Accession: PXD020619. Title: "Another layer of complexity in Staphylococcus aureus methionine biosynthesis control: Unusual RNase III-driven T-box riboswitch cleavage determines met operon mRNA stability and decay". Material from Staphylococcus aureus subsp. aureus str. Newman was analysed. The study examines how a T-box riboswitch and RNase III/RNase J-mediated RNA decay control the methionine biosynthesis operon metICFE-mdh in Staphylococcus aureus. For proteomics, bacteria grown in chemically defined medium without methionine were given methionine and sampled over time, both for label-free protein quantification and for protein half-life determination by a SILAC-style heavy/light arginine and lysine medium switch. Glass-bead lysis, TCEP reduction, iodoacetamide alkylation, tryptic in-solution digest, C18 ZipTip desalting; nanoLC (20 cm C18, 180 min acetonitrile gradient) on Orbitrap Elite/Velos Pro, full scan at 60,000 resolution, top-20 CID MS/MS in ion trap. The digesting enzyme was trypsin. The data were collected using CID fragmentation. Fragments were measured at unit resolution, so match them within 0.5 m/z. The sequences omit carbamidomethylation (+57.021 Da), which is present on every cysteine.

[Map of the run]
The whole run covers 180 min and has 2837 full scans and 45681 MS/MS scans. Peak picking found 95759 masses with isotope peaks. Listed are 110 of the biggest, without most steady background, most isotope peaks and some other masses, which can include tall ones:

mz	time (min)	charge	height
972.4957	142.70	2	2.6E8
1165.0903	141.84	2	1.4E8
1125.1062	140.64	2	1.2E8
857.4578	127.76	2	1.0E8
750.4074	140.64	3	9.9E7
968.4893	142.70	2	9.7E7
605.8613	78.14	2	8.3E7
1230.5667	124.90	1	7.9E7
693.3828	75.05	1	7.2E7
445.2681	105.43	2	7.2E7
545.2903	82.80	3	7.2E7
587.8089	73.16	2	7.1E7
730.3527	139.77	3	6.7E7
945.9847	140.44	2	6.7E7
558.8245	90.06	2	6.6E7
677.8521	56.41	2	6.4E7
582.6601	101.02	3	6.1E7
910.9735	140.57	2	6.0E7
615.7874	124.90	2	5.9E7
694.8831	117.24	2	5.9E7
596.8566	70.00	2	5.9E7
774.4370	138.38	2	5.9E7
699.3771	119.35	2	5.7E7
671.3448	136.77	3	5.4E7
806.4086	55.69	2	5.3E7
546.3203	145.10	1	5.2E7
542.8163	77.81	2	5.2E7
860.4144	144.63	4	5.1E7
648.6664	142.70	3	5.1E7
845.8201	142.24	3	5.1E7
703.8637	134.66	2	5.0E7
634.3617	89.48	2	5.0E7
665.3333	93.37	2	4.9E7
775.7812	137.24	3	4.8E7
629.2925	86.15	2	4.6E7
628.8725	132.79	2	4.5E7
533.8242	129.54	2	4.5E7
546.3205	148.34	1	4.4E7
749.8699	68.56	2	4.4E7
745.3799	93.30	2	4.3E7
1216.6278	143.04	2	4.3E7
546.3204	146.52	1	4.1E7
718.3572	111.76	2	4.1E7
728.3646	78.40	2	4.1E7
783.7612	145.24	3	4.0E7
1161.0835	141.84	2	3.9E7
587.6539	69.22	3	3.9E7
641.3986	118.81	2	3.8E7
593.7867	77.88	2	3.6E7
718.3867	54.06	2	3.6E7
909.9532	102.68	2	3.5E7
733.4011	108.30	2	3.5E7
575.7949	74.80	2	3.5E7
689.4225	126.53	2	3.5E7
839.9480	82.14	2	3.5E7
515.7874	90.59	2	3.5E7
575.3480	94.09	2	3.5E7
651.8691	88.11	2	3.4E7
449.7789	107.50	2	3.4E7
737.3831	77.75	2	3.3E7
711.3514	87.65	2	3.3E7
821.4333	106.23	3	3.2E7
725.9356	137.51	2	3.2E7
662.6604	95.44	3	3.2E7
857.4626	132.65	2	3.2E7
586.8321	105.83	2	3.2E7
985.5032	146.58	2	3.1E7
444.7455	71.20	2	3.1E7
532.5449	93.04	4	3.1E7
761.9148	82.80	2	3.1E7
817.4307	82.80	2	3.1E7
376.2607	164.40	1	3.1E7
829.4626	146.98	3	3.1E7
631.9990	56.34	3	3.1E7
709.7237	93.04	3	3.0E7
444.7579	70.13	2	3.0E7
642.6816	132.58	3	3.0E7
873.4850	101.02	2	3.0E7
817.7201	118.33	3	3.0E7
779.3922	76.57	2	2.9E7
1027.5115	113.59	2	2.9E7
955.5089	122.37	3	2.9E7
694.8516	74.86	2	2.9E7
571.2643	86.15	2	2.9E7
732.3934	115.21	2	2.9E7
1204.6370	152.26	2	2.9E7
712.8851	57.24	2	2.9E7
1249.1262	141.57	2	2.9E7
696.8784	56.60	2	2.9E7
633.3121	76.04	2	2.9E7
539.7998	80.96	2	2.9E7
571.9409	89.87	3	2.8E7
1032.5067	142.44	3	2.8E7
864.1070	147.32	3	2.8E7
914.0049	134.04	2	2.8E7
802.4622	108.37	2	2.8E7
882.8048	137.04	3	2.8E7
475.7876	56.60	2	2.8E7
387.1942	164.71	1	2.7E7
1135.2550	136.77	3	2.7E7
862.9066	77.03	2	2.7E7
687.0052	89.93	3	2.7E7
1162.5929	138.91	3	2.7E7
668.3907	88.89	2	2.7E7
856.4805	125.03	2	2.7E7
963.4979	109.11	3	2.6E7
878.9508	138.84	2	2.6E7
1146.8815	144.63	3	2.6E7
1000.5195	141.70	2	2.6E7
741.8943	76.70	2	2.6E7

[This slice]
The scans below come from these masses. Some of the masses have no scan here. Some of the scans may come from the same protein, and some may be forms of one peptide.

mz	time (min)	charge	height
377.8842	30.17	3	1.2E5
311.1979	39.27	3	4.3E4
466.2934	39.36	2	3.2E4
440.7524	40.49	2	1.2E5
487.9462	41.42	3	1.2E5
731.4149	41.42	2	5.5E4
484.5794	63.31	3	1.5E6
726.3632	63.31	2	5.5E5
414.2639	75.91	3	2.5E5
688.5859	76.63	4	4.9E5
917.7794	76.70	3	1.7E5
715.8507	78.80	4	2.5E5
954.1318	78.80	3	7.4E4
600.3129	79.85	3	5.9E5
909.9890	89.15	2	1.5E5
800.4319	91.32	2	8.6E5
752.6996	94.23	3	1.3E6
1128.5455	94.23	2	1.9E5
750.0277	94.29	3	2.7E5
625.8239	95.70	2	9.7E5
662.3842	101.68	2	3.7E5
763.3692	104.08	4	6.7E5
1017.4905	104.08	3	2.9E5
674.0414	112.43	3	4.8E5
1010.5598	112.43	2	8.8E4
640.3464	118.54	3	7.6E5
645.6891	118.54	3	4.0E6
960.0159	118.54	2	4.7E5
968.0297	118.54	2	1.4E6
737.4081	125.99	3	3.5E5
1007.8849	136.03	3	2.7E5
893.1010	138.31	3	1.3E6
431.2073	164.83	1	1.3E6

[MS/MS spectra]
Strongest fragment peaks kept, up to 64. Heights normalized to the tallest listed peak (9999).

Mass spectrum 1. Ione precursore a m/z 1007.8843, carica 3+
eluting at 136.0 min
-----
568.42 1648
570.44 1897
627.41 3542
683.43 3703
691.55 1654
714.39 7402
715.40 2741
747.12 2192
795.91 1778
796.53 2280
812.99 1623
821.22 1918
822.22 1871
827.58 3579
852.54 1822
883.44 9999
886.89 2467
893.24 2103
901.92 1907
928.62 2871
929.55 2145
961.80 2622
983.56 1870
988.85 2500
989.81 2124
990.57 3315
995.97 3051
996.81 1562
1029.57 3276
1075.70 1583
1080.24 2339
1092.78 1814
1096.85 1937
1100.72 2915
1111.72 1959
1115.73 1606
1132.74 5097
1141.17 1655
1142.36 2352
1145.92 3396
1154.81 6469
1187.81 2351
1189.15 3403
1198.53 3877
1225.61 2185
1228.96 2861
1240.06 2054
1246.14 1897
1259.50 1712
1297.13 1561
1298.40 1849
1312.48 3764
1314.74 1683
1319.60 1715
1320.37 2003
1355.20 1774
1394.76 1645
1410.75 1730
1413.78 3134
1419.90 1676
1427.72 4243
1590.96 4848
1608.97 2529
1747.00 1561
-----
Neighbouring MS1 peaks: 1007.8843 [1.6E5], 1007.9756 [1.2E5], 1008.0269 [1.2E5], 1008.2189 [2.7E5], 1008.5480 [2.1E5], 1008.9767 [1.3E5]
Fragment annotation: 570.44 [y5], 627.41 [y6 +G], 714.39 [y7 +S], 827.58 [y8 +L], 928.62 [y9 +T], 1029.57 [y10 +T], 1100.72 [y11 +A], 1413.78 [y14 +GQQ], 691.55 [b6], 1075.70 [b10], 1132.74 [b11 +G], 1394.76 [b13 +YV], 1608.97 [b15 +TL], 961.80 [b18²⁺ +GQQ], 1154.81 [b22²⁺], 1198.53 [b23²⁺ +S], 1355.20 [b27²⁺], 1115.73 [b11-NH3], 1145.92 [b22-H2O²⁺], 715.40 [y7+i], 929.55 [y9+i]
Match: K[Label:13C(6)15N(2)]LQTLVDVGLGYVTLGQQATTLSGGEAQR[Label:13C(6)15N(4)]
Confidence: very strong, 99%
Competing matches: n/a
From: UvrABC system protein A (uvrA, P63382)

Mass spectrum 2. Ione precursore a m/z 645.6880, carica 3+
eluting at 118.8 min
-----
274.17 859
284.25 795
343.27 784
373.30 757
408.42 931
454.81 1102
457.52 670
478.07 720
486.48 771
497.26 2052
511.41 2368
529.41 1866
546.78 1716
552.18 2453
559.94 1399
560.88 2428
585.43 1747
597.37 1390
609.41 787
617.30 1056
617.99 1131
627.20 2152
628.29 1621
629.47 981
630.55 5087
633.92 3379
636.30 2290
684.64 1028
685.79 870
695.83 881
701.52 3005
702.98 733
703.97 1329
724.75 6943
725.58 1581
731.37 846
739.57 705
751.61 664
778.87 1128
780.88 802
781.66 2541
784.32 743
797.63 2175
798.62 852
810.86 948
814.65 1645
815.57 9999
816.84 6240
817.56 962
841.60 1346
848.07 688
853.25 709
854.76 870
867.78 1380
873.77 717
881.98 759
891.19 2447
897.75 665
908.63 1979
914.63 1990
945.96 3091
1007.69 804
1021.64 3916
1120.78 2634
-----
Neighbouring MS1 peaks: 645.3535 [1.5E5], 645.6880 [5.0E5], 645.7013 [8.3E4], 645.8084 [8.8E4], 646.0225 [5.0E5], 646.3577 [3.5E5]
Fragment annotation: 529.41 [y4], 630.55 [y5 +T], 701.52 [y6 +A], 815.57 [y7 +N], 408.42 [y7²⁺], 914.63 [y8 +V], 908.63 [b8], 454.81 [b8²⁺], 1021.64 [b9 +L], 1120.78 [b10 +V], 560.88 [b10²⁺], 617.99 [b11²⁺ +N], 703.97 [b13²⁺ +AT], 841.60 [b15²⁺ +FQ], 891.19 [b16²⁺ +V], 881.98 [b16-H2O²⁺], 511.41 [b9²⁺ or y4-H2O]
Match: SK[Label:13C(6)15N(2)]INDINDLVNATFQVK[Label:13C(6)15N(2)]
Confidence: very strong, 99%
Competing matches: n/a
From: HTH-type transcriptional regulator SarR (sarR, Q7A2M3)

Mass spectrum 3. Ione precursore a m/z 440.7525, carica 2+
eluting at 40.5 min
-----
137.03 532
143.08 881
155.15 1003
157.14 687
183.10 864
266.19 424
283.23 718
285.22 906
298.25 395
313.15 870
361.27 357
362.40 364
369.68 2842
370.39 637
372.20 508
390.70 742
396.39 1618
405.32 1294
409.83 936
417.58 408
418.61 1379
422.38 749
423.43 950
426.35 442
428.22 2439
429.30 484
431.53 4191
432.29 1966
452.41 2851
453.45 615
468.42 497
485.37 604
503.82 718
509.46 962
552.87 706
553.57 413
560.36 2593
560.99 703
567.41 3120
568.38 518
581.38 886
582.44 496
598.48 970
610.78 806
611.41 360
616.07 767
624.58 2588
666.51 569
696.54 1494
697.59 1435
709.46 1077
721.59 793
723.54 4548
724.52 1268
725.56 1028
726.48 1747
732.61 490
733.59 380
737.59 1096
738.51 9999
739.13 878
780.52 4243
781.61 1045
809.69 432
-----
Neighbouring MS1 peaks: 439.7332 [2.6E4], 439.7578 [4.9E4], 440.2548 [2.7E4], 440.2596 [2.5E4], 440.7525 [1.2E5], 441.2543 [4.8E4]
Fragment annotation: 155.15 [y1 +K[Label:13C(6)15N(2)]], 283.23 [y2 +Q], 396.39 [y3 +L], 509.46 [y4 +L], 624.58 [y5 +D], 738.51 [y6 +N], 809.69 [y7 +A], 405.32 [y7²⁺], 143.08 [b2 +AA], 372.20 [b4 +ND], 485.37 [b5 +L], 598.48 [b6 +L], 726.48 [b7 +Q], 266.19 [y2-NH3], 721.59 [y6-NH3], 581.38 [b6-NH3], 709.46 [b7-NH3], 431.53 [prec-H2O²⁺]
Match: AANDLLQK[Label:13C(6)15N(2)]
Confidence: very strong, 99%
Competing matches: n/a
From: Uncharacterized protein (NWMN_2045, A0A0H3K9S4)

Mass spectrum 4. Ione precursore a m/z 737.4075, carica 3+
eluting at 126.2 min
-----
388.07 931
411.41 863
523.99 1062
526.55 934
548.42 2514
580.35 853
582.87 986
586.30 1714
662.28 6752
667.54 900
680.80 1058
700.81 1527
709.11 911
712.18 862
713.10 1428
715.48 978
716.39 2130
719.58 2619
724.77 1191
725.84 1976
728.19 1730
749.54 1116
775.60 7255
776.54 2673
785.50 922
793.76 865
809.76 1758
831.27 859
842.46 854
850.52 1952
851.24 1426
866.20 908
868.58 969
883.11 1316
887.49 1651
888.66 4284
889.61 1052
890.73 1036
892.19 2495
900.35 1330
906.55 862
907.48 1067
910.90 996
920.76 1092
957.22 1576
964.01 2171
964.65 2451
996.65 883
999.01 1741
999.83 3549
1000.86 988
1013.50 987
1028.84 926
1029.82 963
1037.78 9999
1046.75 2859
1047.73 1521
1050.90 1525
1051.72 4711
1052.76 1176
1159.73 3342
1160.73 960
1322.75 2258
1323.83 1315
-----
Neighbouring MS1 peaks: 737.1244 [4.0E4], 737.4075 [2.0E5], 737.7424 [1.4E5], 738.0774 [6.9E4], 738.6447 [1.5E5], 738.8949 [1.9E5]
Fragment annotation: 411.41 [y3 +ILR[Label:13C(6)15N(4)]], 548.42 [y4 +H], 775.60 [y6 +LN], 888.66 [y7 +I], 1051.72 [y8 +Y], 526.55 [y8²⁺], 582.87 [y9²⁺ +I], 712.18 [y11²⁺ +EE], 793.76 [y12²⁺ +Y], 850.52 [y13²⁺ +N], 964.01 [y15²⁺ +NL], 1037.78 [y16²⁺ +F], 523.99 [b8²⁺], 1159.73 [b9 +I], 580.35 [b9²⁺], 1322.75 [b10 +Y], 662.28 [b10²⁺], 957.22 [b15²⁺], 776.54 [y6+i], 889.61 [y7+i], 1052.76 [y8+i], 1160.73 [b9+i], 1323.83 [b10+i]
Match: K[Label:13C(6)15N(2)]FNLNYEEIYILNHILR[Label:13C(6)15N(4)]
Confidence: very strong, 99%
Competing matches: n/a
From: HTH-type transcriptional regulator SarR (sarR, Q7A2M3)

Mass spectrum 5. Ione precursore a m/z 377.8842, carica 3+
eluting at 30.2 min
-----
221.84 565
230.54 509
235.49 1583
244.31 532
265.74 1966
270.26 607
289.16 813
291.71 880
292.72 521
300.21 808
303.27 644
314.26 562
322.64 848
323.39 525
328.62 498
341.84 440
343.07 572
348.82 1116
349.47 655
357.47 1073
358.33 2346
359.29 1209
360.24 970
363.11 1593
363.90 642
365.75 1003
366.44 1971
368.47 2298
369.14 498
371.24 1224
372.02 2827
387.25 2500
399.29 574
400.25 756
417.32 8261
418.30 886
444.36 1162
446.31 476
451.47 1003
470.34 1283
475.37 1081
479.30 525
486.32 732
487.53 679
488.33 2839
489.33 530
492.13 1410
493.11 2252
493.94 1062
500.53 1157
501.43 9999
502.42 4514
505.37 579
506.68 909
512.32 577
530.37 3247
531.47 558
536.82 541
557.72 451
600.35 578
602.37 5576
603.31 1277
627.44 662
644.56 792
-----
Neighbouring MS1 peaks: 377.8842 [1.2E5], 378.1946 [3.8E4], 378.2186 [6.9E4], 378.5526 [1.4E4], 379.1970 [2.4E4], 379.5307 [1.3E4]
Fragment annotation: 322.64 [b5²⁺ or y5²⁺], 387.25 [b6²⁺ or y6²⁺], 488.33 [y4 or b4]
Match: TKEEREVLK
Confidence: weak, 55%
Competing matches: SSLAKDLLER [very weak, 10%]
Another sequence also explains some of the peaks.
From: a variant or close relative of 2-oxoisovalerate dehydrogenase subunit alpha (NWMN_1423, A0A0H3K8A9), if the peptide is right

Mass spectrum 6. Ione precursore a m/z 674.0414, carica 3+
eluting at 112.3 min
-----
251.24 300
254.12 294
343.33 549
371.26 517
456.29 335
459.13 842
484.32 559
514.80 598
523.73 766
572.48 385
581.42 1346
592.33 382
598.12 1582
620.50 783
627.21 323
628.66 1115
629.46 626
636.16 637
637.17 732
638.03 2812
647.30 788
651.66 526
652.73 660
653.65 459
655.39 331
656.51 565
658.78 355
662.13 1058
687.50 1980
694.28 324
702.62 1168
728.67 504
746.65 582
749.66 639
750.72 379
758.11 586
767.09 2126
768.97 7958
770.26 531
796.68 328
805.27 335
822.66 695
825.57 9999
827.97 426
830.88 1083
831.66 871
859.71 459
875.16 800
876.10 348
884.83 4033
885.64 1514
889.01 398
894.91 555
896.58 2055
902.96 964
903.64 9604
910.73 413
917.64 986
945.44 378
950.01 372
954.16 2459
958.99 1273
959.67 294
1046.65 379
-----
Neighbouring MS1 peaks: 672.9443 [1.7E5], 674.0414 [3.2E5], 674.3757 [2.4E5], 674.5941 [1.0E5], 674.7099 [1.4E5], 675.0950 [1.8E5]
Fragment annotation: 620.50 [y5], 917.64 [y8 +PSI], 1046.65 [y9 +E], 581.42 [y10²⁺ +D], 638.03 [y11²⁺ +L], 687.50 [y12²⁺ +V], 768.97 [y13²⁺ +Y], 825.57 [y14²⁺ +L], 875.16 [y15²⁺ +V], 903.64 [y16²⁺ +G], 954.16 [y17²⁺ +T], 371.26 [b4], 484.32 [b5 +L], 746.65 [b7 +YV], 859.71 [b8 +L]
Match: LTGVLYVLDEPSIGLHQR[Label:13C(6)15N(4)]
Confidence: very strong, 99%
Competing matches: n/a
From: UvrABC system protein A (uvrA, P63382)

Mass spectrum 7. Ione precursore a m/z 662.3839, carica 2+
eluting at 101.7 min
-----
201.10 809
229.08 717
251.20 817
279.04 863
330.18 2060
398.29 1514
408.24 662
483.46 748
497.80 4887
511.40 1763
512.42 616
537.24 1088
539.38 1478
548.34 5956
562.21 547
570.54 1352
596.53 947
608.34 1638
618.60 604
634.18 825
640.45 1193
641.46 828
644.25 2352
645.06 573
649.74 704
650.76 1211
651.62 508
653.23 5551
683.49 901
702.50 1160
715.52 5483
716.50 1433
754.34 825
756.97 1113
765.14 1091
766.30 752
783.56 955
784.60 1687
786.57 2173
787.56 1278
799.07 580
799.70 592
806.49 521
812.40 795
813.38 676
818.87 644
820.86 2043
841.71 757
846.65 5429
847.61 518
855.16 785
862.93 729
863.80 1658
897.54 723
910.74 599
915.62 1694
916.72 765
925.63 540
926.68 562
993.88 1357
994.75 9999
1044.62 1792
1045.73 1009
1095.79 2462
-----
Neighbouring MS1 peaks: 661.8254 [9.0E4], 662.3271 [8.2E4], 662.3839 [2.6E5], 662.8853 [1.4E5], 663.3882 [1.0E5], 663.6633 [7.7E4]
Fragment annotation: 483.46 [y4], 570.54 [y5 +S], 683.49 [y6 +L], 784.60 [y7 +T], 897.54 [y8 +I], 994.75 [y9 +P], 497.80 [y9²⁺], 1095.79 [y10 +T], 548.34 [y10²⁺], 330.18 [b3 +DIT], 841.71 [b8], 251.20 [y2-H2O], 925.63 [b9-NH3], 201.10 [a2], 653.23 [prec-H2O²⁺]
Match: DITPITLSTLNK[Label:13C(6)15N(2)]
Confidence: weak, 50%
Competing matches: DITPITLSTINK[Label:13C(6)15N(2)] [weak, 50%]
The I/L forms fit the peaks equally well.
From: Uncharacterized protein (NWMN_2045, A0A0H3K9S4)

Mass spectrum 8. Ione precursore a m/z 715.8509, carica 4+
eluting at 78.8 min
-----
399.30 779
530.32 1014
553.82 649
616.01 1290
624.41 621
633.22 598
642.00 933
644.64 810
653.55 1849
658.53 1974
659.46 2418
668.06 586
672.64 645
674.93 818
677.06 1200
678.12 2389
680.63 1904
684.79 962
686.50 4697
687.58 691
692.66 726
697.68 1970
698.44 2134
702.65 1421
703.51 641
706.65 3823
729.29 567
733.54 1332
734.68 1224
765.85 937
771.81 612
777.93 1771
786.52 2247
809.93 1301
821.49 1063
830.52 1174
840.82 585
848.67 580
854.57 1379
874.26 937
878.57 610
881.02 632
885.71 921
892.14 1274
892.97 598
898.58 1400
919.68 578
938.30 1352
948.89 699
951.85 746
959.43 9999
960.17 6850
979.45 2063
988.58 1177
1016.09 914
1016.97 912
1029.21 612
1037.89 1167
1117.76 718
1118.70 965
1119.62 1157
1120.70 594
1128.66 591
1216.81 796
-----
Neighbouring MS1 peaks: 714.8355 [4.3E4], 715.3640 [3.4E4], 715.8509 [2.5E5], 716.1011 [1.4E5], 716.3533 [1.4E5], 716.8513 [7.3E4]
Fragment annotation: 399.30 [y3 +VDR[Label:13C(6)15N(4)]], 530.32 [y4 +M], 658.53 [y5 +Q], 786.52 [y6 +Q], 885.71 [y7 +V], 684.79 [y17³⁺], 765.85 [b13²⁺], 830.52 [b14²⁺ +E], 874.26 [b15²⁺ +S], 938.30 [b16²⁺ +Q], 988.58 [b17²⁺ +T], 960.17 [y16-H2O²⁺], 1029.21 [b18-H2O²⁺], 777.93 [b20³⁺ or y13-H2O²⁺], 821.49 [b14-H2O²⁺ or b21³⁺]
Match: VGK[Label:13C(6)15N(2)]PYCPNHNIEIESQTVQQMVDR[Label:13C(6)15N(4)]
Confidence: very strong, 99%
Competing matches: n/a
From: UvrABC system protein A (uvrA, P63382)

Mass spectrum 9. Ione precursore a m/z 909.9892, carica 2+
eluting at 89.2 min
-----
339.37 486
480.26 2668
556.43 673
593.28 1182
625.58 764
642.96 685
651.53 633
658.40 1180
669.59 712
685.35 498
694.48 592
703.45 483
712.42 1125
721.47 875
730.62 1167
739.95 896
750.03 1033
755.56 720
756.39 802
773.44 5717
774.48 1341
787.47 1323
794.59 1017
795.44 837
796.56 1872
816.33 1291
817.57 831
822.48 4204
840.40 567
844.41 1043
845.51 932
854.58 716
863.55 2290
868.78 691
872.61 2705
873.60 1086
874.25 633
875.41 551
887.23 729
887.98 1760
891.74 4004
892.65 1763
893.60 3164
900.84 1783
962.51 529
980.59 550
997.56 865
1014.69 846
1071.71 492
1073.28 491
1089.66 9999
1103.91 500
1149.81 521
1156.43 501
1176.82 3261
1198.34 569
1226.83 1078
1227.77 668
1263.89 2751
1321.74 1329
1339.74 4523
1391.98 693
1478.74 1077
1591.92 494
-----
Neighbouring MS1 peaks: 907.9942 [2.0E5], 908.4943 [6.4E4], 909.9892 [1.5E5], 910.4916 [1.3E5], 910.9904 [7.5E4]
Fragment annotation: 480.26 [y5], 593.28 [y6 +I], 721.47 [y7 +Q], 822.48 [y8 +T], 893.60 [y9 +A], 1089.66 [y11 +PV], 1176.82 [y12 +S], 1263.89 [y13 +S], 1391.98 [y14 +Q], 1478.74 [y15 +S], 739.95 [y15²⁺], 1591.92 [y16 +L], 796.56 [y16²⁺], 556.43 [b5], 730.62 [b7 +SS], 997.56 [b10 +PVA], 1226.83 [b12 +TQ], 1339.74 [b13 +I], 872.61 [b17²⁺], 703.45 [y7-H2O], 1071.71 [y11-H2O], 625.58 [b6-H2O], 712.42 [b7-H2O], 980.59 [b10-NH3], 1321.74 [b13-H2O], 787.47 [b15²⁺ or y16-H2O²⁺], 900.84 [prec-H2O²⁺], 1227.77 [b12+i]
Match: NILSQSSPVATQIPHAVG
Confidence: very strong, 99%
Competing matches: n/a
From: 2-oxoisovalerate dehydrogenase subunit alpha (NWMN_1423, A0A0H3K8A9)

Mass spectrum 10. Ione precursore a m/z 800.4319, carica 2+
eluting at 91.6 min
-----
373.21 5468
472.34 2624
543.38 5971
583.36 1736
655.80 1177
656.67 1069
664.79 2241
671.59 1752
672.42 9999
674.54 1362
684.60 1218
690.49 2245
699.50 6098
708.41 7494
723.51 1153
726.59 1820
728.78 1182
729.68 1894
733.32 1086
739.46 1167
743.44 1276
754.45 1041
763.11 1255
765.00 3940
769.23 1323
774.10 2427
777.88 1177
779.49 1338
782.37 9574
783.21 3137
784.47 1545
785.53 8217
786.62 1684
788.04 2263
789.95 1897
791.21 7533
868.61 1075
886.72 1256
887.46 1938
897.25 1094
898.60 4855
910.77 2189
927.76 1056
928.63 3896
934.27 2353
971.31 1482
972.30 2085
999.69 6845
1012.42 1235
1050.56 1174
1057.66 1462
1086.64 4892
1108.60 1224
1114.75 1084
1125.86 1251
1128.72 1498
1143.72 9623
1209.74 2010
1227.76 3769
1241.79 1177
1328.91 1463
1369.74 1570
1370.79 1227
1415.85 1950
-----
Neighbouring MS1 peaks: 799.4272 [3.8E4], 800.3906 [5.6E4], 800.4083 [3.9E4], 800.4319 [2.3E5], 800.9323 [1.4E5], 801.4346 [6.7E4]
Fragment annotation: 373.21 [y3 +TSR[Label:13C(6)15N(4)]], 472.34 [y4 +V], 543.38 [y5 +A], 672.42 [y6 +E], 785.53 [y7 +I], 898.60 [y8 +L], 999.69 [y9 +T], 1086.64 [y10 +S], 1143.72 [y11 +G], 708.41 [y14²⁺ +SGQ], 765.00 [y15²⁺ +I], 928.63 [b10], 1057.66 [b11 +E], 1128.72 [b12 +A], 1227.76 [b13 +V], 583.36 [b7-H2O], 1209.74 [b13-H2O], 1328.91 [y13 or b14], 1415.85 [b15 or y14], 791.21 [prec-H2O²⁺], 786.62 [y7+i]
Match: AISGQGSTLIEAVTSR[Label:13C(6)15N(4)]
Confidence: very strong, 99%
Competing matches: n/a
From: 2-oxoisovalerate dehydrogenase subunit alpha (NWMN_1423, A0A0H3K8A9)

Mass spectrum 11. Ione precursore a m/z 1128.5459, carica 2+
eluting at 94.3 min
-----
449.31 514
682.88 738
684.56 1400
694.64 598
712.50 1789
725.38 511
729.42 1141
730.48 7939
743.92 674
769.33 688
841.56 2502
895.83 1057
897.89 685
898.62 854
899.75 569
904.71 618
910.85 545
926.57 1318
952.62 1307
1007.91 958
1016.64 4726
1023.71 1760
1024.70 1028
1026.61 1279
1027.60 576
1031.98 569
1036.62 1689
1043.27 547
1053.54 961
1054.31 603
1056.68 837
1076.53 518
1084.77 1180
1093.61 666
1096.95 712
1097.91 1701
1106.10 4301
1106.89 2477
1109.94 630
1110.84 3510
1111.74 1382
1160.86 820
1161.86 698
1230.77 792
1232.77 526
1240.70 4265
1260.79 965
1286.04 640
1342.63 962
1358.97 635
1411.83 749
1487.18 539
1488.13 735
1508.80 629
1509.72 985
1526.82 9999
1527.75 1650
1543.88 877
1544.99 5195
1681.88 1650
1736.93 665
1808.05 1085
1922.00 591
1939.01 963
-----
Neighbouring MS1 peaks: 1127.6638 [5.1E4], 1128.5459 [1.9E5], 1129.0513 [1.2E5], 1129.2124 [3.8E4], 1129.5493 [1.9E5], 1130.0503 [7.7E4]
Fragment annotation: 449.31 [y3 +MYK[Label:13C(6)15N(2)]], 730.48 [y6 +PLA], 1016.64 [y9 +GND], 1230.77 [y11 +VD], 1544.99 [y14 +GEQ], 1681.88 [y15 +H], 841.56 [y15²⁺], 926.57 [y17²⁺ +GI], 1036.62 [y19²⁺ +GY], 712.50 [b7], 898.62 [b9 +GE], 1026.61 [b10 +Q], 1240.70 [b12 +VD], 1411.83 [b14 +GN], 1526.82 [b15 +D], 1736.93 [b17 +PL], 1808.05 [b18 +A], 904.71 [b18²⁺], 1939.01 [b19 +M], 1508.80 [b15-H2O], 1509.72 [b15-NH3], 1922.00 [b19-NH3], 684.56 [a7], 899.75 [b9+i], 1027.60 [b10+i]
Match: ALGYGIHGEQVDGNDPLAMYK[Label:13C(6)15N(2)]
Confidence: very strong, 99%
Competing matches: n/a
From: 2-oxoisovalerate dehydrogenase subunit alpha (NWMN_1423, A0A0H3K8A9)

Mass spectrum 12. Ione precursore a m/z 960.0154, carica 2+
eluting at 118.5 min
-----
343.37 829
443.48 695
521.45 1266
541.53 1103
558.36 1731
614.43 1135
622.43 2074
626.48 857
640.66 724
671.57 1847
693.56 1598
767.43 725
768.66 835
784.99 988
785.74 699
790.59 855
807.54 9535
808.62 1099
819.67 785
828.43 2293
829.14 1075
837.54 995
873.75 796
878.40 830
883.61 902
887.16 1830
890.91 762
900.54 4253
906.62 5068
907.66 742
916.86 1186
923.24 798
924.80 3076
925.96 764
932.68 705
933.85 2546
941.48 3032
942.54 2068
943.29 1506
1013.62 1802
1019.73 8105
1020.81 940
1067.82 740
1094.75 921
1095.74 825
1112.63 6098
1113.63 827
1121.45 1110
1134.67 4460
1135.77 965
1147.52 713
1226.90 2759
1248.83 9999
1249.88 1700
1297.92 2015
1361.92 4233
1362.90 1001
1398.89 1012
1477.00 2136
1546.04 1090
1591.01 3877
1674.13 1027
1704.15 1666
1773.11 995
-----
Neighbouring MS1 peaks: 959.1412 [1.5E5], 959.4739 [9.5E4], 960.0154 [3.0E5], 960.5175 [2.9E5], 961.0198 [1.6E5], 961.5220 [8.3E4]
Fragment annotation: 521.45 [y4], 622.43 [y5 +T], 693.56 [y6 +A], 807.54 [y7 +N], 906.62 [y8 +V], 1019.73 [y9 +L], 1134.67 [y10 +D], 1248.83 [y11 +N], 1361.92 [y12 +I], 1477.00 [y13 +D], 1591.01 [y14 +N], 1704.15 [y15 +I], 916.86 [y16²⁺ +K], 443.48 [b4], 558.36 [b5 +D], 671.57 [b6 +I], 785.74 [b7 +N], 900.54 [b8 +D], 1013.62 [b9 +L], 1112.63 [b10 +V], 1226.90 [b11 +N], 1297.92 [b12 +A], 1398.89 [b13 +T], 1546.04 [b14 +F], 1674.13 [b15 +Q], 837.54 [b15²⁺], 1773.11 [b16 +V], 887.16 [b16²⁺], 790.59 [y7-NH3], 541.53 [b5-NH3], 767.43 [b7-H2O], 768.66 [b7-NH3], 883.61 [b8-NH3], 1094.75 [b10-H2O], 640.66 [b12-H2O²⁺], 808.62 [y7+i], 907.66 [y8+i], 1020.81 [y9+i], 1113.63 [b10+i], 1135.77 [y10+i], 1249.88 [y11+i], 1362.90 [y12+i]
Match: SKINDINDLVNATFQVK
Confidence: very strong, 99%
Competing matches: n/a
From: HTH-type transcriptional regulator SarR (sarR, Q7A2M3)

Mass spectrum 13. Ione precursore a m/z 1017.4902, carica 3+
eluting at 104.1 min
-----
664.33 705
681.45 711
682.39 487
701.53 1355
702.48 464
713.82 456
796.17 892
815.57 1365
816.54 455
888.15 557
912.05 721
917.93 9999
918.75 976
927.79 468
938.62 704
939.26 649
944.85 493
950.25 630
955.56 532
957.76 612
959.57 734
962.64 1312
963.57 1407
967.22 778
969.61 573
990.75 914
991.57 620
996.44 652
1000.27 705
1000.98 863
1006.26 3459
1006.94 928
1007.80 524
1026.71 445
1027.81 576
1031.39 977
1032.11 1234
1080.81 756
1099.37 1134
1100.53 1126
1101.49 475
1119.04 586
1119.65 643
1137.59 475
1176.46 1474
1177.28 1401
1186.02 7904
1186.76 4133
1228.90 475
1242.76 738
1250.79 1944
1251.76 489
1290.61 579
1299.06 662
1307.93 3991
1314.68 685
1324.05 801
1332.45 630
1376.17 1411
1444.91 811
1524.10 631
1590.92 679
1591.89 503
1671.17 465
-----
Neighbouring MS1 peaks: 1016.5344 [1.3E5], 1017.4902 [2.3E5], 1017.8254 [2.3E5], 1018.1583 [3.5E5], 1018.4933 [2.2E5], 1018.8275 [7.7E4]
Fragment annotation: 701.53 [y6], 815.57 [y7 +N], 962.64 [y8 +F], 1314.68 [y12], 1590.92 [y14 +FE], 796.17 [y14²⁺], 888.15 [y16²⁺ +AL], 938.62 [y17²⁺ +T], 1031.39 [y19²⁺ +GQ], 1080.81 [y20²⁺ +V], 1186.02 [y22²⁺ +PL], 1376.17 [y25²⁺ +HNE], 917.93 [y25³⁺], 681.45 [b5], 990.75 [b8 +PLV], 702.48 [y6+i], 816.54 [y7+i], 991.57 [b8+i], 1591.89 [y14+i]
Match: WNHNEPLVGQTALFESGAHFNPSQGFR[Label:13C(6)15N(4)]
Confidence: very strong, 99%
Competing matches: n/a
From: Uncharacterized protein (NWMN_2045, A0A0H3K9S4)

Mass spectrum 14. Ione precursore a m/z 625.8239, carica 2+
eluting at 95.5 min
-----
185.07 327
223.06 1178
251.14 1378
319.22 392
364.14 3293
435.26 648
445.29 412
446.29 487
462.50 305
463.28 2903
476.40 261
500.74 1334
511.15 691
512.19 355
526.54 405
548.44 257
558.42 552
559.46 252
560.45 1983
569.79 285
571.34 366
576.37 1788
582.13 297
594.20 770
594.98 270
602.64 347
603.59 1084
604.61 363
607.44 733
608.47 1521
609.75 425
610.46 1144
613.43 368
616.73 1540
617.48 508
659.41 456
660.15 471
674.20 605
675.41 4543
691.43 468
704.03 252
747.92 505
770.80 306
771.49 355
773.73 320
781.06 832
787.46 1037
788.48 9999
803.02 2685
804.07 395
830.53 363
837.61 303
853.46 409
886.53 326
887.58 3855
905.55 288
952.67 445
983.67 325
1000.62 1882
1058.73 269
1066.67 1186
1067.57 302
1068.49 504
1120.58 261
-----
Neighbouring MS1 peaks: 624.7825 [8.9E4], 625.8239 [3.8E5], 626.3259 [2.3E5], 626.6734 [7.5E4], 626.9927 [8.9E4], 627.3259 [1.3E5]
Fragment annotation: 185.07 [y1 +R[Label:13C(6)15N(4)]], 446.29 [y3 +FN], 560.45 [y4 +N], 675.41 [y5 +D], 788.48 [y6 +I], 887.58 [y7 +V], 1000.62 [y8 +L], 500.74 [y8²⁺], 251.14 [b2 +SY], 364.14 [b3 +L], 463.28 [b4 +V], 576.37 [b5 +I], 691.43 [b6 +D], 952.67 [b8 +NF], 1066.67 [b9 +N], 771.49 [y6-NH3], 983.67 [y8-NH3], 445.29 [b4-H2O], 558.42 [b5-H2O], 787.46 [b7-H2O], 223.06 [a2], 548.44 [a5], 616.73 [prec-H2O²⁺], 559.46 [b5-H2O+i], 1067.57 [b9+i]
Match: SYLVIDNFNR[Label:13C(6)15N(4)]
Confidence: very strong, 99%
Competing matches: n/a
From: Uncharacterized protein (NWMN_2045, A0A0H3K9S4)

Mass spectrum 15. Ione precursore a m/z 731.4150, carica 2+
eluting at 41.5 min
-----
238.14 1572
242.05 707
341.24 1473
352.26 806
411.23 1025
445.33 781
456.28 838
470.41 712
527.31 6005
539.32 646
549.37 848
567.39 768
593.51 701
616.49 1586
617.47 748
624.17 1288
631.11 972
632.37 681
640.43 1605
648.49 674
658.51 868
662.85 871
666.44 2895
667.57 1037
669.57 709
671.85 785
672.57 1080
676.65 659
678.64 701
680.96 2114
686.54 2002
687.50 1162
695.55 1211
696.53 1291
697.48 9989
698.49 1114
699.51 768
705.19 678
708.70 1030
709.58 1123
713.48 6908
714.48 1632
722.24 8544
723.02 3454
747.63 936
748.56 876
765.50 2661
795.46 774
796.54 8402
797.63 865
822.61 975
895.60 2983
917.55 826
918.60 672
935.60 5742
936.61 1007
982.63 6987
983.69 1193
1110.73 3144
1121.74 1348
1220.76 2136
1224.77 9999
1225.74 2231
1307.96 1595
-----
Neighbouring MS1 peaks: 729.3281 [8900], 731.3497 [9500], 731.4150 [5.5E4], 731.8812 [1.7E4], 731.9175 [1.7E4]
Fragment annotation: 341.24 [y3 +VSK[Label:13C(6)15N(2)]], 470.41 [y4 +E], 527.31 [y5 +G], 640.43 [y6 +I], 697.48 [y7 +G], 796.54 [y8 +V], 895.60 [y9 +V], 982.63 [y10 +S], 1110.73 [y11 +Q], 1224.77 [y12 +N], 680.96 [y13²⁺ +K[Label:13C(6)15N(2)]], 238.14 [b2 +TK[Label:13C(6)15N(2)]], 352.26 [b3 +N], 567.39 [b5 +QS], 666.44 [b6 +V], 765.50 [b7 +V], 822.61 [b8 +G], 935.60 [b9 +I], 1121.74 [b11 +GE], 1220.76 [b12 +V], 671.85 [y13-H2O²⁺], 549.37 [b5-H2O], 648.49 [b6-H2O], 917.55 [b9-H2O], 539.32 [a5], 722.24 [prec-H2O²⁺], 667.57 [b6+i], 698.49 [y7+i], 797.63 [y8+i], 936.61 [b9+i], 983.69 [y10+i], 1225.74 [y12+i]
Match: TK[Label:13C(6)15N(2)]NQSVVGIGEVSK[Label:13C(6)15N(2)]
Confidence: very strong, 99%
Competing matches: n/a
From: Uncharacterized protein (NWMN_2045, A0A0H3K9S4)

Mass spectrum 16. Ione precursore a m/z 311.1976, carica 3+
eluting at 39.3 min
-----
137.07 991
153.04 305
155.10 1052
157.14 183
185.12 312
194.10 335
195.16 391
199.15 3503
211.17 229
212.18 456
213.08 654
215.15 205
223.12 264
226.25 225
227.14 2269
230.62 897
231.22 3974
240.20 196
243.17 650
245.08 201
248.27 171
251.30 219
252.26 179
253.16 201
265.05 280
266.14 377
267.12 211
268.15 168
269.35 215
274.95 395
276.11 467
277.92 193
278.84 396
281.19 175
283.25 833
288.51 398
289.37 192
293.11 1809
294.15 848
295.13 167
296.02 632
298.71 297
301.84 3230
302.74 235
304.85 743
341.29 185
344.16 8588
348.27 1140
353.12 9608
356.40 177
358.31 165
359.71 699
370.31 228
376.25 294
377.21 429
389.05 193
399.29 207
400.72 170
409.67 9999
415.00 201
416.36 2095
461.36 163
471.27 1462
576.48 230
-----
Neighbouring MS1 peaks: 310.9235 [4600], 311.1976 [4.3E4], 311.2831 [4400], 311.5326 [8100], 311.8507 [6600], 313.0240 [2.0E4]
Fragment annotation: 155.10 [y1 +K[Label:13C(6)15N(2)]], 348.27 [y3 +GK[Label:13C(6)15N(2)]], 231.22 [y4²⁺ +I], 576.48 [y5 +D], 353.12 [y6²⁺ +E], 409.67 [y7²⁺ +I], 227.14 [b2 +LI], 471.27 [b4 +ED], 293.11 [b5²⁺ +I], 137.07 [y1-H2O], 199.15 [a2]
Match: LIEDIGK[Label:13C(6)15N(2)]K[Label:13C(6)15N(2)]
Confidence: strong, 95%
Competing matches: n/a
From: UvrABC system protein A (uvrA, P63382)

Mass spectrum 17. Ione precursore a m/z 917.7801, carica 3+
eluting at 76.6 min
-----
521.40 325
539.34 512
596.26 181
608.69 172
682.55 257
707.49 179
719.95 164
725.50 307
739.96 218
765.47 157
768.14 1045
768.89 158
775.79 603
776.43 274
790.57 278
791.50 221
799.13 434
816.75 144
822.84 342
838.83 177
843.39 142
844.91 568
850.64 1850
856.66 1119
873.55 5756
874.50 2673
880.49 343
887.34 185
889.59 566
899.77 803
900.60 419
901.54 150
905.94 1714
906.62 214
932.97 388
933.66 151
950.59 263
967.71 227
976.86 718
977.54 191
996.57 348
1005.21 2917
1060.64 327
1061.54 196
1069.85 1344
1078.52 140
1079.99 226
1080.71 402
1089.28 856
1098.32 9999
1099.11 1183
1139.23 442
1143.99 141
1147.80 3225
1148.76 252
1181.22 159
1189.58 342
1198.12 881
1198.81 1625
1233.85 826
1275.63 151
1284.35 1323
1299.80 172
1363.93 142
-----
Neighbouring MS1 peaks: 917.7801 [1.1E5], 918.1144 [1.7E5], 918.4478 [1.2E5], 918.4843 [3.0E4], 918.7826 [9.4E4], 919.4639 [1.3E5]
Fragment annotation: 950.59 [y9], 682.55 [y12²⁺ +FHE], 739.96 [y13²⁺ +D], 889.59 [y16²⁺ +NQG], 932.97 [y17²⁺ +S], 1005.21 [y19²⁺ +GS], 1069.85 [y20²⁺ +E], 1098.32 [y21²⁺ +G], 1147.80 [y22²⁺ +V], 1198.12 [y23²⁺ +T], 1233.85 [y24²⁺ +A], 1284.35 [y25²⁺ +T], 856.66 [y25³⁺], 1089.28 [y21-H2O²⁺], 850.64 [y25-H2O³⁺], 539.34 [b6-H2O], 725.50 [b8-H2O], 768.14 [y14²⁺ or b16²⁺]
Match: IATATVGEGSSNQGDFHEGLNFAGVHK[Label:13C(6)15N(2)]
Confidence: very strong, 99%
Competing matches: n/a
From: 2-oxoisovalerate dehydrogenase subunit alpha (NWMN_1423, A0A0H3K8A9)

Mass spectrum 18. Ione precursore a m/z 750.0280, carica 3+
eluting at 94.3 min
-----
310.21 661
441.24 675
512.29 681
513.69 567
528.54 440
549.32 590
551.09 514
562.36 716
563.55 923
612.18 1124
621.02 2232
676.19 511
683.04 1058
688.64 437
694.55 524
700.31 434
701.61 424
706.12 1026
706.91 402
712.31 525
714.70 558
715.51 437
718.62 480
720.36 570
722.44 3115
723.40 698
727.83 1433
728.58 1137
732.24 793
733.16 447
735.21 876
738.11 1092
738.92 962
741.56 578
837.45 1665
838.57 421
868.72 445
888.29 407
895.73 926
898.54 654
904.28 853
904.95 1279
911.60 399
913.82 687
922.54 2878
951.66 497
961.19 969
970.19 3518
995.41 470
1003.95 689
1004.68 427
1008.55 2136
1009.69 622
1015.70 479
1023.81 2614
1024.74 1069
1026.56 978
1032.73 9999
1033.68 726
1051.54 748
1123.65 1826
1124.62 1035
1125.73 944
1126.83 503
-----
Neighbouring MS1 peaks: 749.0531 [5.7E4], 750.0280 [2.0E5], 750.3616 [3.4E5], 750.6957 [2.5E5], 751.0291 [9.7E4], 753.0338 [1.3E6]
Relative to scan 11, this peptide measures about 8.02 Da lighter. The peaks in common include scan 11's b9 and b10. Shifted by that mass, divided by the ion's charge: scan 11's y3 to 441.24, y6 to 722.44, y9 to 1008.55, y17²⁺ to 922.54, y19²⁺ to 1032.73.
Fragment annotation: 310.21 [y2 +YK], 441.24 [y3 +M], 512.29 [y4 +A], 722.44 [y6 +PL], 837.45 [y7 +D], 951.66 [y8 +N], 1008.55 [y9 +G], 1123.65 [y10 +D], 562.36 [y10²⁺], 922.54 [y17²⁺], 1003.95 [y18²⁺ +Y], 1032.73 [y19²⁺ +G], 898.54 [b9], 1026.56 [b10 +Q], 563.55 [b11²⁺ +V], 621.02 [b12²⁺ +D], 970.19 [b19²⁺], 1051.54 [b20²⁺ +Y], 961.19 [b19-H2O²⁺], 612.18 [y11²⁺ or b12-H2O²⁺], 723.40 [y6+i], 838.57 [y7+i], 1009.69 [y9+i], 1124.62 [y10+i]
Match: ALGYGIHGEQVDGNDPLAMYK
Confidence: very strong, 99%
Competing matches: n/a
From: 2-oxoisovalerate dehydrogenase subunit alpha (NWMN_1423, A0A0H3K8A9)

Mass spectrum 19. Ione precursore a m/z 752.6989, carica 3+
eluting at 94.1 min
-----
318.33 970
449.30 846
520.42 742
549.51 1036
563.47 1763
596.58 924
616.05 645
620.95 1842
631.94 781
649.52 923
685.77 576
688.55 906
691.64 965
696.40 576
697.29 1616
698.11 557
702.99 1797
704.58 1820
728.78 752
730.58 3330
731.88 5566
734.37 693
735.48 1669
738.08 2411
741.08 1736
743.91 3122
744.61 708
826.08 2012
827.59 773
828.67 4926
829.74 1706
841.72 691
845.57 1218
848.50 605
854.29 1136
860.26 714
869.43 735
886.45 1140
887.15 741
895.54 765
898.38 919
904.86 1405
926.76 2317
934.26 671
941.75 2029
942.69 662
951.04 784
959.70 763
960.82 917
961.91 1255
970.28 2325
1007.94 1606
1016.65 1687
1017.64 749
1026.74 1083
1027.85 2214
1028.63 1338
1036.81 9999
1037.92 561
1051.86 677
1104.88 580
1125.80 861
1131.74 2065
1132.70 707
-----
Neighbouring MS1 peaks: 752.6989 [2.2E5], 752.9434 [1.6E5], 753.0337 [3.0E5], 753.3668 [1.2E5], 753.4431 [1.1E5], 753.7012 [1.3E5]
Same neutral mass as scan 11, in a different charge state and at about the same time. Shared peaks include scan 11's b10, b18²⁺, y3, y6, y9, y15²⁺, y17²⁺ and y19²⁺.
Fragment annotation: 318.33 [y2 +YK[Label:13C(6)15N(2)]], 449.30 [y3 +M], 520.42 [y4 +A], 730.58 [y6 +PL], 845.57 [y7 +D], 959.70 [y8 +N], 1016.65 [y9 +G], 1131.74 [y10 +D], 616.05 [y11²⁺ +V], 743.91 [y13²⁺ +EQ], 841.72 [y15²⁺ +HG], 926.76 [y17²⁺ +GI], 1036.81 [y19²⁺ +GY], 691.64 [y19³⁺], 1026.74 [b10], 1125.80 [b11 +V], 563.47 [b11²⁺], 620.95 [b12²⁺ +D], 649.52 [b13²⁺ +G], 904.86 [b18²⁺], 970.28 [b19²⁺ +M], 1051.86 [b20²⁺ +Y], 827.59 [y7-H2O], 895.54 [b18-H2O²⁺], 898.38 [y16²⁺ or b9], 1017.64 [y9+i], 1132.70 [y10+i]
Match: ALGYGIHGEQVDGNDPLAMYK[Label:13C(6)15N(2)]
Confidence: very strong, 99%
Competing matches: n/a
From: 2-oxoisovalerate dehydrogenase subunit alpha (NWMN_1423, A0A0H3K8A9)

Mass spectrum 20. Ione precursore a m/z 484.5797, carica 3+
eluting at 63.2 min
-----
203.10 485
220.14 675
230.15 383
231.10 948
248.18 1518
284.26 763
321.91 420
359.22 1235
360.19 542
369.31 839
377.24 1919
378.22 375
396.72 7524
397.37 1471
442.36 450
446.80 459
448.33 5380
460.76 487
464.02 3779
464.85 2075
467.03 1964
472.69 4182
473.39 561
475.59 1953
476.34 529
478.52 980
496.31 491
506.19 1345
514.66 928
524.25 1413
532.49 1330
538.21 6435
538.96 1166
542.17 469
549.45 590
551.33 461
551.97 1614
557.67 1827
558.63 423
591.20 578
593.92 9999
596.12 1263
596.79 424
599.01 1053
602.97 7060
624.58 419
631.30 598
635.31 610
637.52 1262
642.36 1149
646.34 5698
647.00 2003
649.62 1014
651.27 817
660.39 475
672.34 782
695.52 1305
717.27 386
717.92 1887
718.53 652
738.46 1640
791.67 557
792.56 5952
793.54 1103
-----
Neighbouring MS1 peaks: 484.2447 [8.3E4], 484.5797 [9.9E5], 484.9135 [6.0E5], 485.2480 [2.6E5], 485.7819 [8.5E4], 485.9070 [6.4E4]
Fragment annotation: 369.31 [y3 +LTK[Label:13C(6)15N(2)]], 532.49 [y4 +Y], 695.52 [y5 +Y], 792.56 [y6 +P], 396.72 [y6²⁺], 538.21 [y8²⁺ +FK[Label:13C(6)15N(2)]], 602.97 [y9²⁺ +E], 646.34 [y10²⁺ +S], 248.18 [b2 +CS], 377.24 [b3 +E], 524.25 [b4 +F], 660.39 [b5 +K[Label:13C(6)15N(2)]], 460.76 [b7²⁺ +PY], 599.01 [b9²⁺ +YL], 649.62 [b10²⁺ +T], 230.15 [b2-H2O], 359.22 [b3-H2O], 506.19 [b4-H2O], 642.36 [b5-H2O], 220.14 [a2], 496.31 [a4], 378.22 [b3+i], 793.54 [y6+i]
Match: CSEFK[Label:13C(6)15N(2)]PYYLTK[Label:13C(6)15N(2)]
Confidence: very strong, 99%
Competing matches: n/a
From: HTH-type transcriptional regulator SarR (sarR, Q7A2M3)

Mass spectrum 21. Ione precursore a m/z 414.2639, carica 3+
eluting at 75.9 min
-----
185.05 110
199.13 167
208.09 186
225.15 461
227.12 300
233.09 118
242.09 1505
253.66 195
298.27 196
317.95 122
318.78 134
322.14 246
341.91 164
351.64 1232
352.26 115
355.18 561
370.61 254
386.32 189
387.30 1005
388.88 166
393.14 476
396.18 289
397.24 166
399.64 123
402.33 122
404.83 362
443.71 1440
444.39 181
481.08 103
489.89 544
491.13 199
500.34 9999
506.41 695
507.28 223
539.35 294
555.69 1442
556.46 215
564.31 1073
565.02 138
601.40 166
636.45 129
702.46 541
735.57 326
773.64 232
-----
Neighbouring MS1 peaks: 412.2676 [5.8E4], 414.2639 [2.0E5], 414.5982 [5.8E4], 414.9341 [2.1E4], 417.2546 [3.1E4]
Fragment annotation: 322.14 [y2 +HR[Label:13C(6)15N(4)]], 393.14 [y3 +A], 506.41 [y4 +I], 702.46 [y6 +PV], 351.64 [y6²⁺], 773.64 [y7 +A], 387.30 [y7²⁺], 443.71 [y8²⁺ +L], 500.34 [y9²⁺ +L], 564.31 [y10²⁺ +Q], 242.09 [b2 +IQ], 355.18 [b3 +L], 539.35 [b5 +LA], 735.57 [b7 +PV], 225.15 [b2-NH3], 555.69 [y10-H2O²⁺ or y10-NH3²⁺], 507.28 [y4+i]
Match: IQLLAPVIAHR[Label:13C(6)15N(4)]
Confidence: very strong, 99%
Competing matches: n/a
From: UvrABC system protein A (uvrA, P63382)

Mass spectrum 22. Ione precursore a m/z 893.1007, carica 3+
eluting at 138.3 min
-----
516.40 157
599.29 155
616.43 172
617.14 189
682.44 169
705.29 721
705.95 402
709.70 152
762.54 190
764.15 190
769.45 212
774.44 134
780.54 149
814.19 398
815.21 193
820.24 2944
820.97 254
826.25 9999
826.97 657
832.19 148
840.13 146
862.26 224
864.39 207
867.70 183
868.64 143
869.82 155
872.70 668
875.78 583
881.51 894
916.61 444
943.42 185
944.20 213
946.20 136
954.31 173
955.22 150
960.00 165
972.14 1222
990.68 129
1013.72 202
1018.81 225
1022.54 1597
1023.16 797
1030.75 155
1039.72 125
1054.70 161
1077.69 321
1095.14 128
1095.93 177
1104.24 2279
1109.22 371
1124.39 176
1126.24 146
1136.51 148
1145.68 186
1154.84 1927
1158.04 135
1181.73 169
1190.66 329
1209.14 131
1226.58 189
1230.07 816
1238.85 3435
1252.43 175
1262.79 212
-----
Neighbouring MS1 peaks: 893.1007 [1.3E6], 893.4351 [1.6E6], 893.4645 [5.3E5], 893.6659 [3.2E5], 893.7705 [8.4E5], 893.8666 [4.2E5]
Fragment annotation: 769.45 [y7], 916.61 [y8 +F], 705.29 [y12²⁺], 972.14 [y17²⁺], 1022.54 [y18²⁺ +T], 1104.24 [y19²⁺ +Y], 1154.84 [y20²⁺ +T], 1238.85 [y22²⁺ +PA], 826.25 [y22³⁺], 864.39 [y23³⁺ +N], 881.51 [b16²⁺], 820.24 [y14²⁺ or y22-H2O³⁺], 1230.07 [y22-NH3²⁺ or y22-H2O²⁺]
Match: SNPATYTGVFDDIR[Label:13C(6)15N(4)]DVFAQTNEAK[Label:13C(6)15N(2)]
Confidence: very strong, 99%
Competing matches: n/a
From: UvrABC system protein A (uvrA, P63382)

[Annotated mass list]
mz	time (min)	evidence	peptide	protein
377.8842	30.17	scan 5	TKEEREVLK (uncertain)	a variant or close relative of 2-oxoisovalerate dehydrogenase subunit alpha (A0A0H3K8A9), if the peptide is right
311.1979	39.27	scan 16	LIEDIGK[Label:13C(6)15N(2)]K[Label:13C(6)15N(2)]	uvrA
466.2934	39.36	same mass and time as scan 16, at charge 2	LIEDIGK[Label:13C(6)15N(2)]K[Label:13C(6)15N(2)]	uvrA
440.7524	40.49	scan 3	AANDLLQK[Label:13C(6)15N(2)]	Uncharacterized protein (A0A0H3K9S4)
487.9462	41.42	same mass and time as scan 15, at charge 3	TK[Label:13C(6)15N(2)]NQSVVGIGEVSK[Label:13C(6)15N(2)]	Uncharacterized protein (A0A0H3K9S4)
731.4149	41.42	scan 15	TK[Label:13C(6)15N(2)]NQSVVGIGEVSK[Label:13C(6)15N(2)]	Uncharacterized protein (A0A0H3K9S4)
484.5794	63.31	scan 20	CSEFK[Label:13C(6)15N(2)]PYYLTK[Label:13C(6)15N(2)]	sarR
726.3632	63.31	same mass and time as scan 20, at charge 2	CSEFK[Label:13C(6)15N(2)]PYYLTK[Label:13C(6)15N(2)]	sarR
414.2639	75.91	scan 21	IQLLAPVIAHR[Label:13C(6)15N(4)]	uvrA
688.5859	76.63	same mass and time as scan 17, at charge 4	IATATVGEGSSNQGDFHEGLNFAGVHK[Label:13C(6)15N(2)]	2-oxoisovalerate dehydrogenase subunit alpha (A0A0H3K8A9)
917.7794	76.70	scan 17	IATATVGEGSSNQGDFHEGLNFAGVHK[Label:13C(6)15N(2)]	2-oxoisovalerate dehydrogenase subunit alpha (A0A0H3K8A9)
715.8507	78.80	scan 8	VGK[Label:13C(6)15N(2)]PYCPNHNIEIESQTVQQMVDR[Label:13C(6)15N(4)]	uvrA
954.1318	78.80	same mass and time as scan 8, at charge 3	VGK[Label:13C(6)15N(2)]PYCPNHNIEIESQTVQQMVDR[Label:13C(6)15N(4)]	uvrA
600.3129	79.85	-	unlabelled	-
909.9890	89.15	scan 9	NILSQSSPVATQIPHAVG	2-oxoisovalerate dehydrogenase subunit alpha (A0A0H3K8A9)
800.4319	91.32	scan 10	AISGQGSTLIEAVTSR[Label:13C(6)15N(4)]	2-oxoisovalerate dehydrogenase subunit alpha (A0A0H3K8A9)
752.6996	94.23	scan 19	ALGYGIHGEQVDGNDPLAMYK[Label:13C(6)15N(2)]	2-oxoisovalerate dehydrogenase subunit alpha (A0A0H3K8A9)
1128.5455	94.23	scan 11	ALGYGIHGEQVDGNDPLAMYK[Label:13C(6)15N(2)]	2-oxoisovalerate dehydrogenase subunit alpha (A0A0H3K8A9)
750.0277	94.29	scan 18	ALGYGIHGEQVDGNDPLAMYK	2-oxoisovalerate dehydrogenase subunit alpha (A0A0H3K8A9)
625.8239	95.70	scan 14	SYLVIDNFNR[Label:13C(6)15N(4)]	Uncharacterized protein (A0A0H3K9S4)
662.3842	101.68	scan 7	DITPITLSTLNK[Label:13C(6)15N(2)] (I or L uncertain)	Uncharacterized protein (A0A0H3K9S4)
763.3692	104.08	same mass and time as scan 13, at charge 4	WNHNEPLVGQTALFESGAHFNPSQGFR[Label:13C(6)15N(4)]	Uncharacterized protein (A0A0H3K9S4)
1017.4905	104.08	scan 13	WNHNEPLVGQTALFESGAHFNPSQGFR[Label:13C(6)15N(4)]	Uncharacterized protein (A0A0H3K9S4)
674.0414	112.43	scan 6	LTGVLYVLDEPSIGLHQR[Label:13C(6)15N(4)]	uvrA
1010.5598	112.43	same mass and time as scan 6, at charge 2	LTGVLYVLDEPSIGLHQR[Label:13C(6)15N(4)]	uvrA
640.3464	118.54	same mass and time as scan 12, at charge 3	SKINDINDLVNATFQVK	sarR
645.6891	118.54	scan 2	SK[Label:13C(6)15N(2)]INDINDLVNATFQVK[Label:13C(6)15N(2)]	sarR
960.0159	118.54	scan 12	SKINDINDLVNATFQVK	sarR
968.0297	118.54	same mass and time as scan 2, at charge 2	SK[Label:13C(6)15N(2)]INDINDLVNATFQVK[Label:13C(6)15N(2)]	sarR
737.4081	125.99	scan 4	K[Label:13C(6)15N(2)]FNLNYEEIYILNHILR[Label:13C(6)15N(4)]	sarR
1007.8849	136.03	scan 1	K[Label:13C(6)15N(2)]LQTLVDVGLGYVTLGQQATTLSGGEAQR[Label:13C(6)15N(4)]	uvrA
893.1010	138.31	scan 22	SNPATYTGVFDDIR[Label:13C(6)15N(4)]DVFAQTNEAK[Label:13C(6)15N(2)]	uvrA
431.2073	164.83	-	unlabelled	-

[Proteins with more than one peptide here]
- Scans 1, 6, 8, 16, 21 and 22: 6 peptides of UvrABC system protein A (uvrA, P63382). These scans cover residues 117-140, 150-160, 167-174, 505-522, 697-720 and 807-835 of its 948 residues.
- Scans 2, 4, 12 and 20: 3 peptides of HTH-type transcriptional regulator SarR (sarR, Q7A2M3). These scans cover residues 2-18, 27-43 and 57-67 of its 115 residues.
- Scans 3, 7, 13, 14 and 15: 5 peptides of Uncharacterized protein (NWMN_2045, A0A0H3K9S4). These scans cover residues 17-43, 190-203, 227-238, 314-321 and 369-378 of its 457 residues.
- Scans 9, 10, 11, 17, 18 and 19: 4 peptides of 2-oxoisovalerate dehydrogenase subunit alpha (NWMN_1423, A0A0H3K8A9). These scans cover residues 114-131, 144-170, 201-221 and 230-245 of its 330 residues. Scan 5 may belong here too.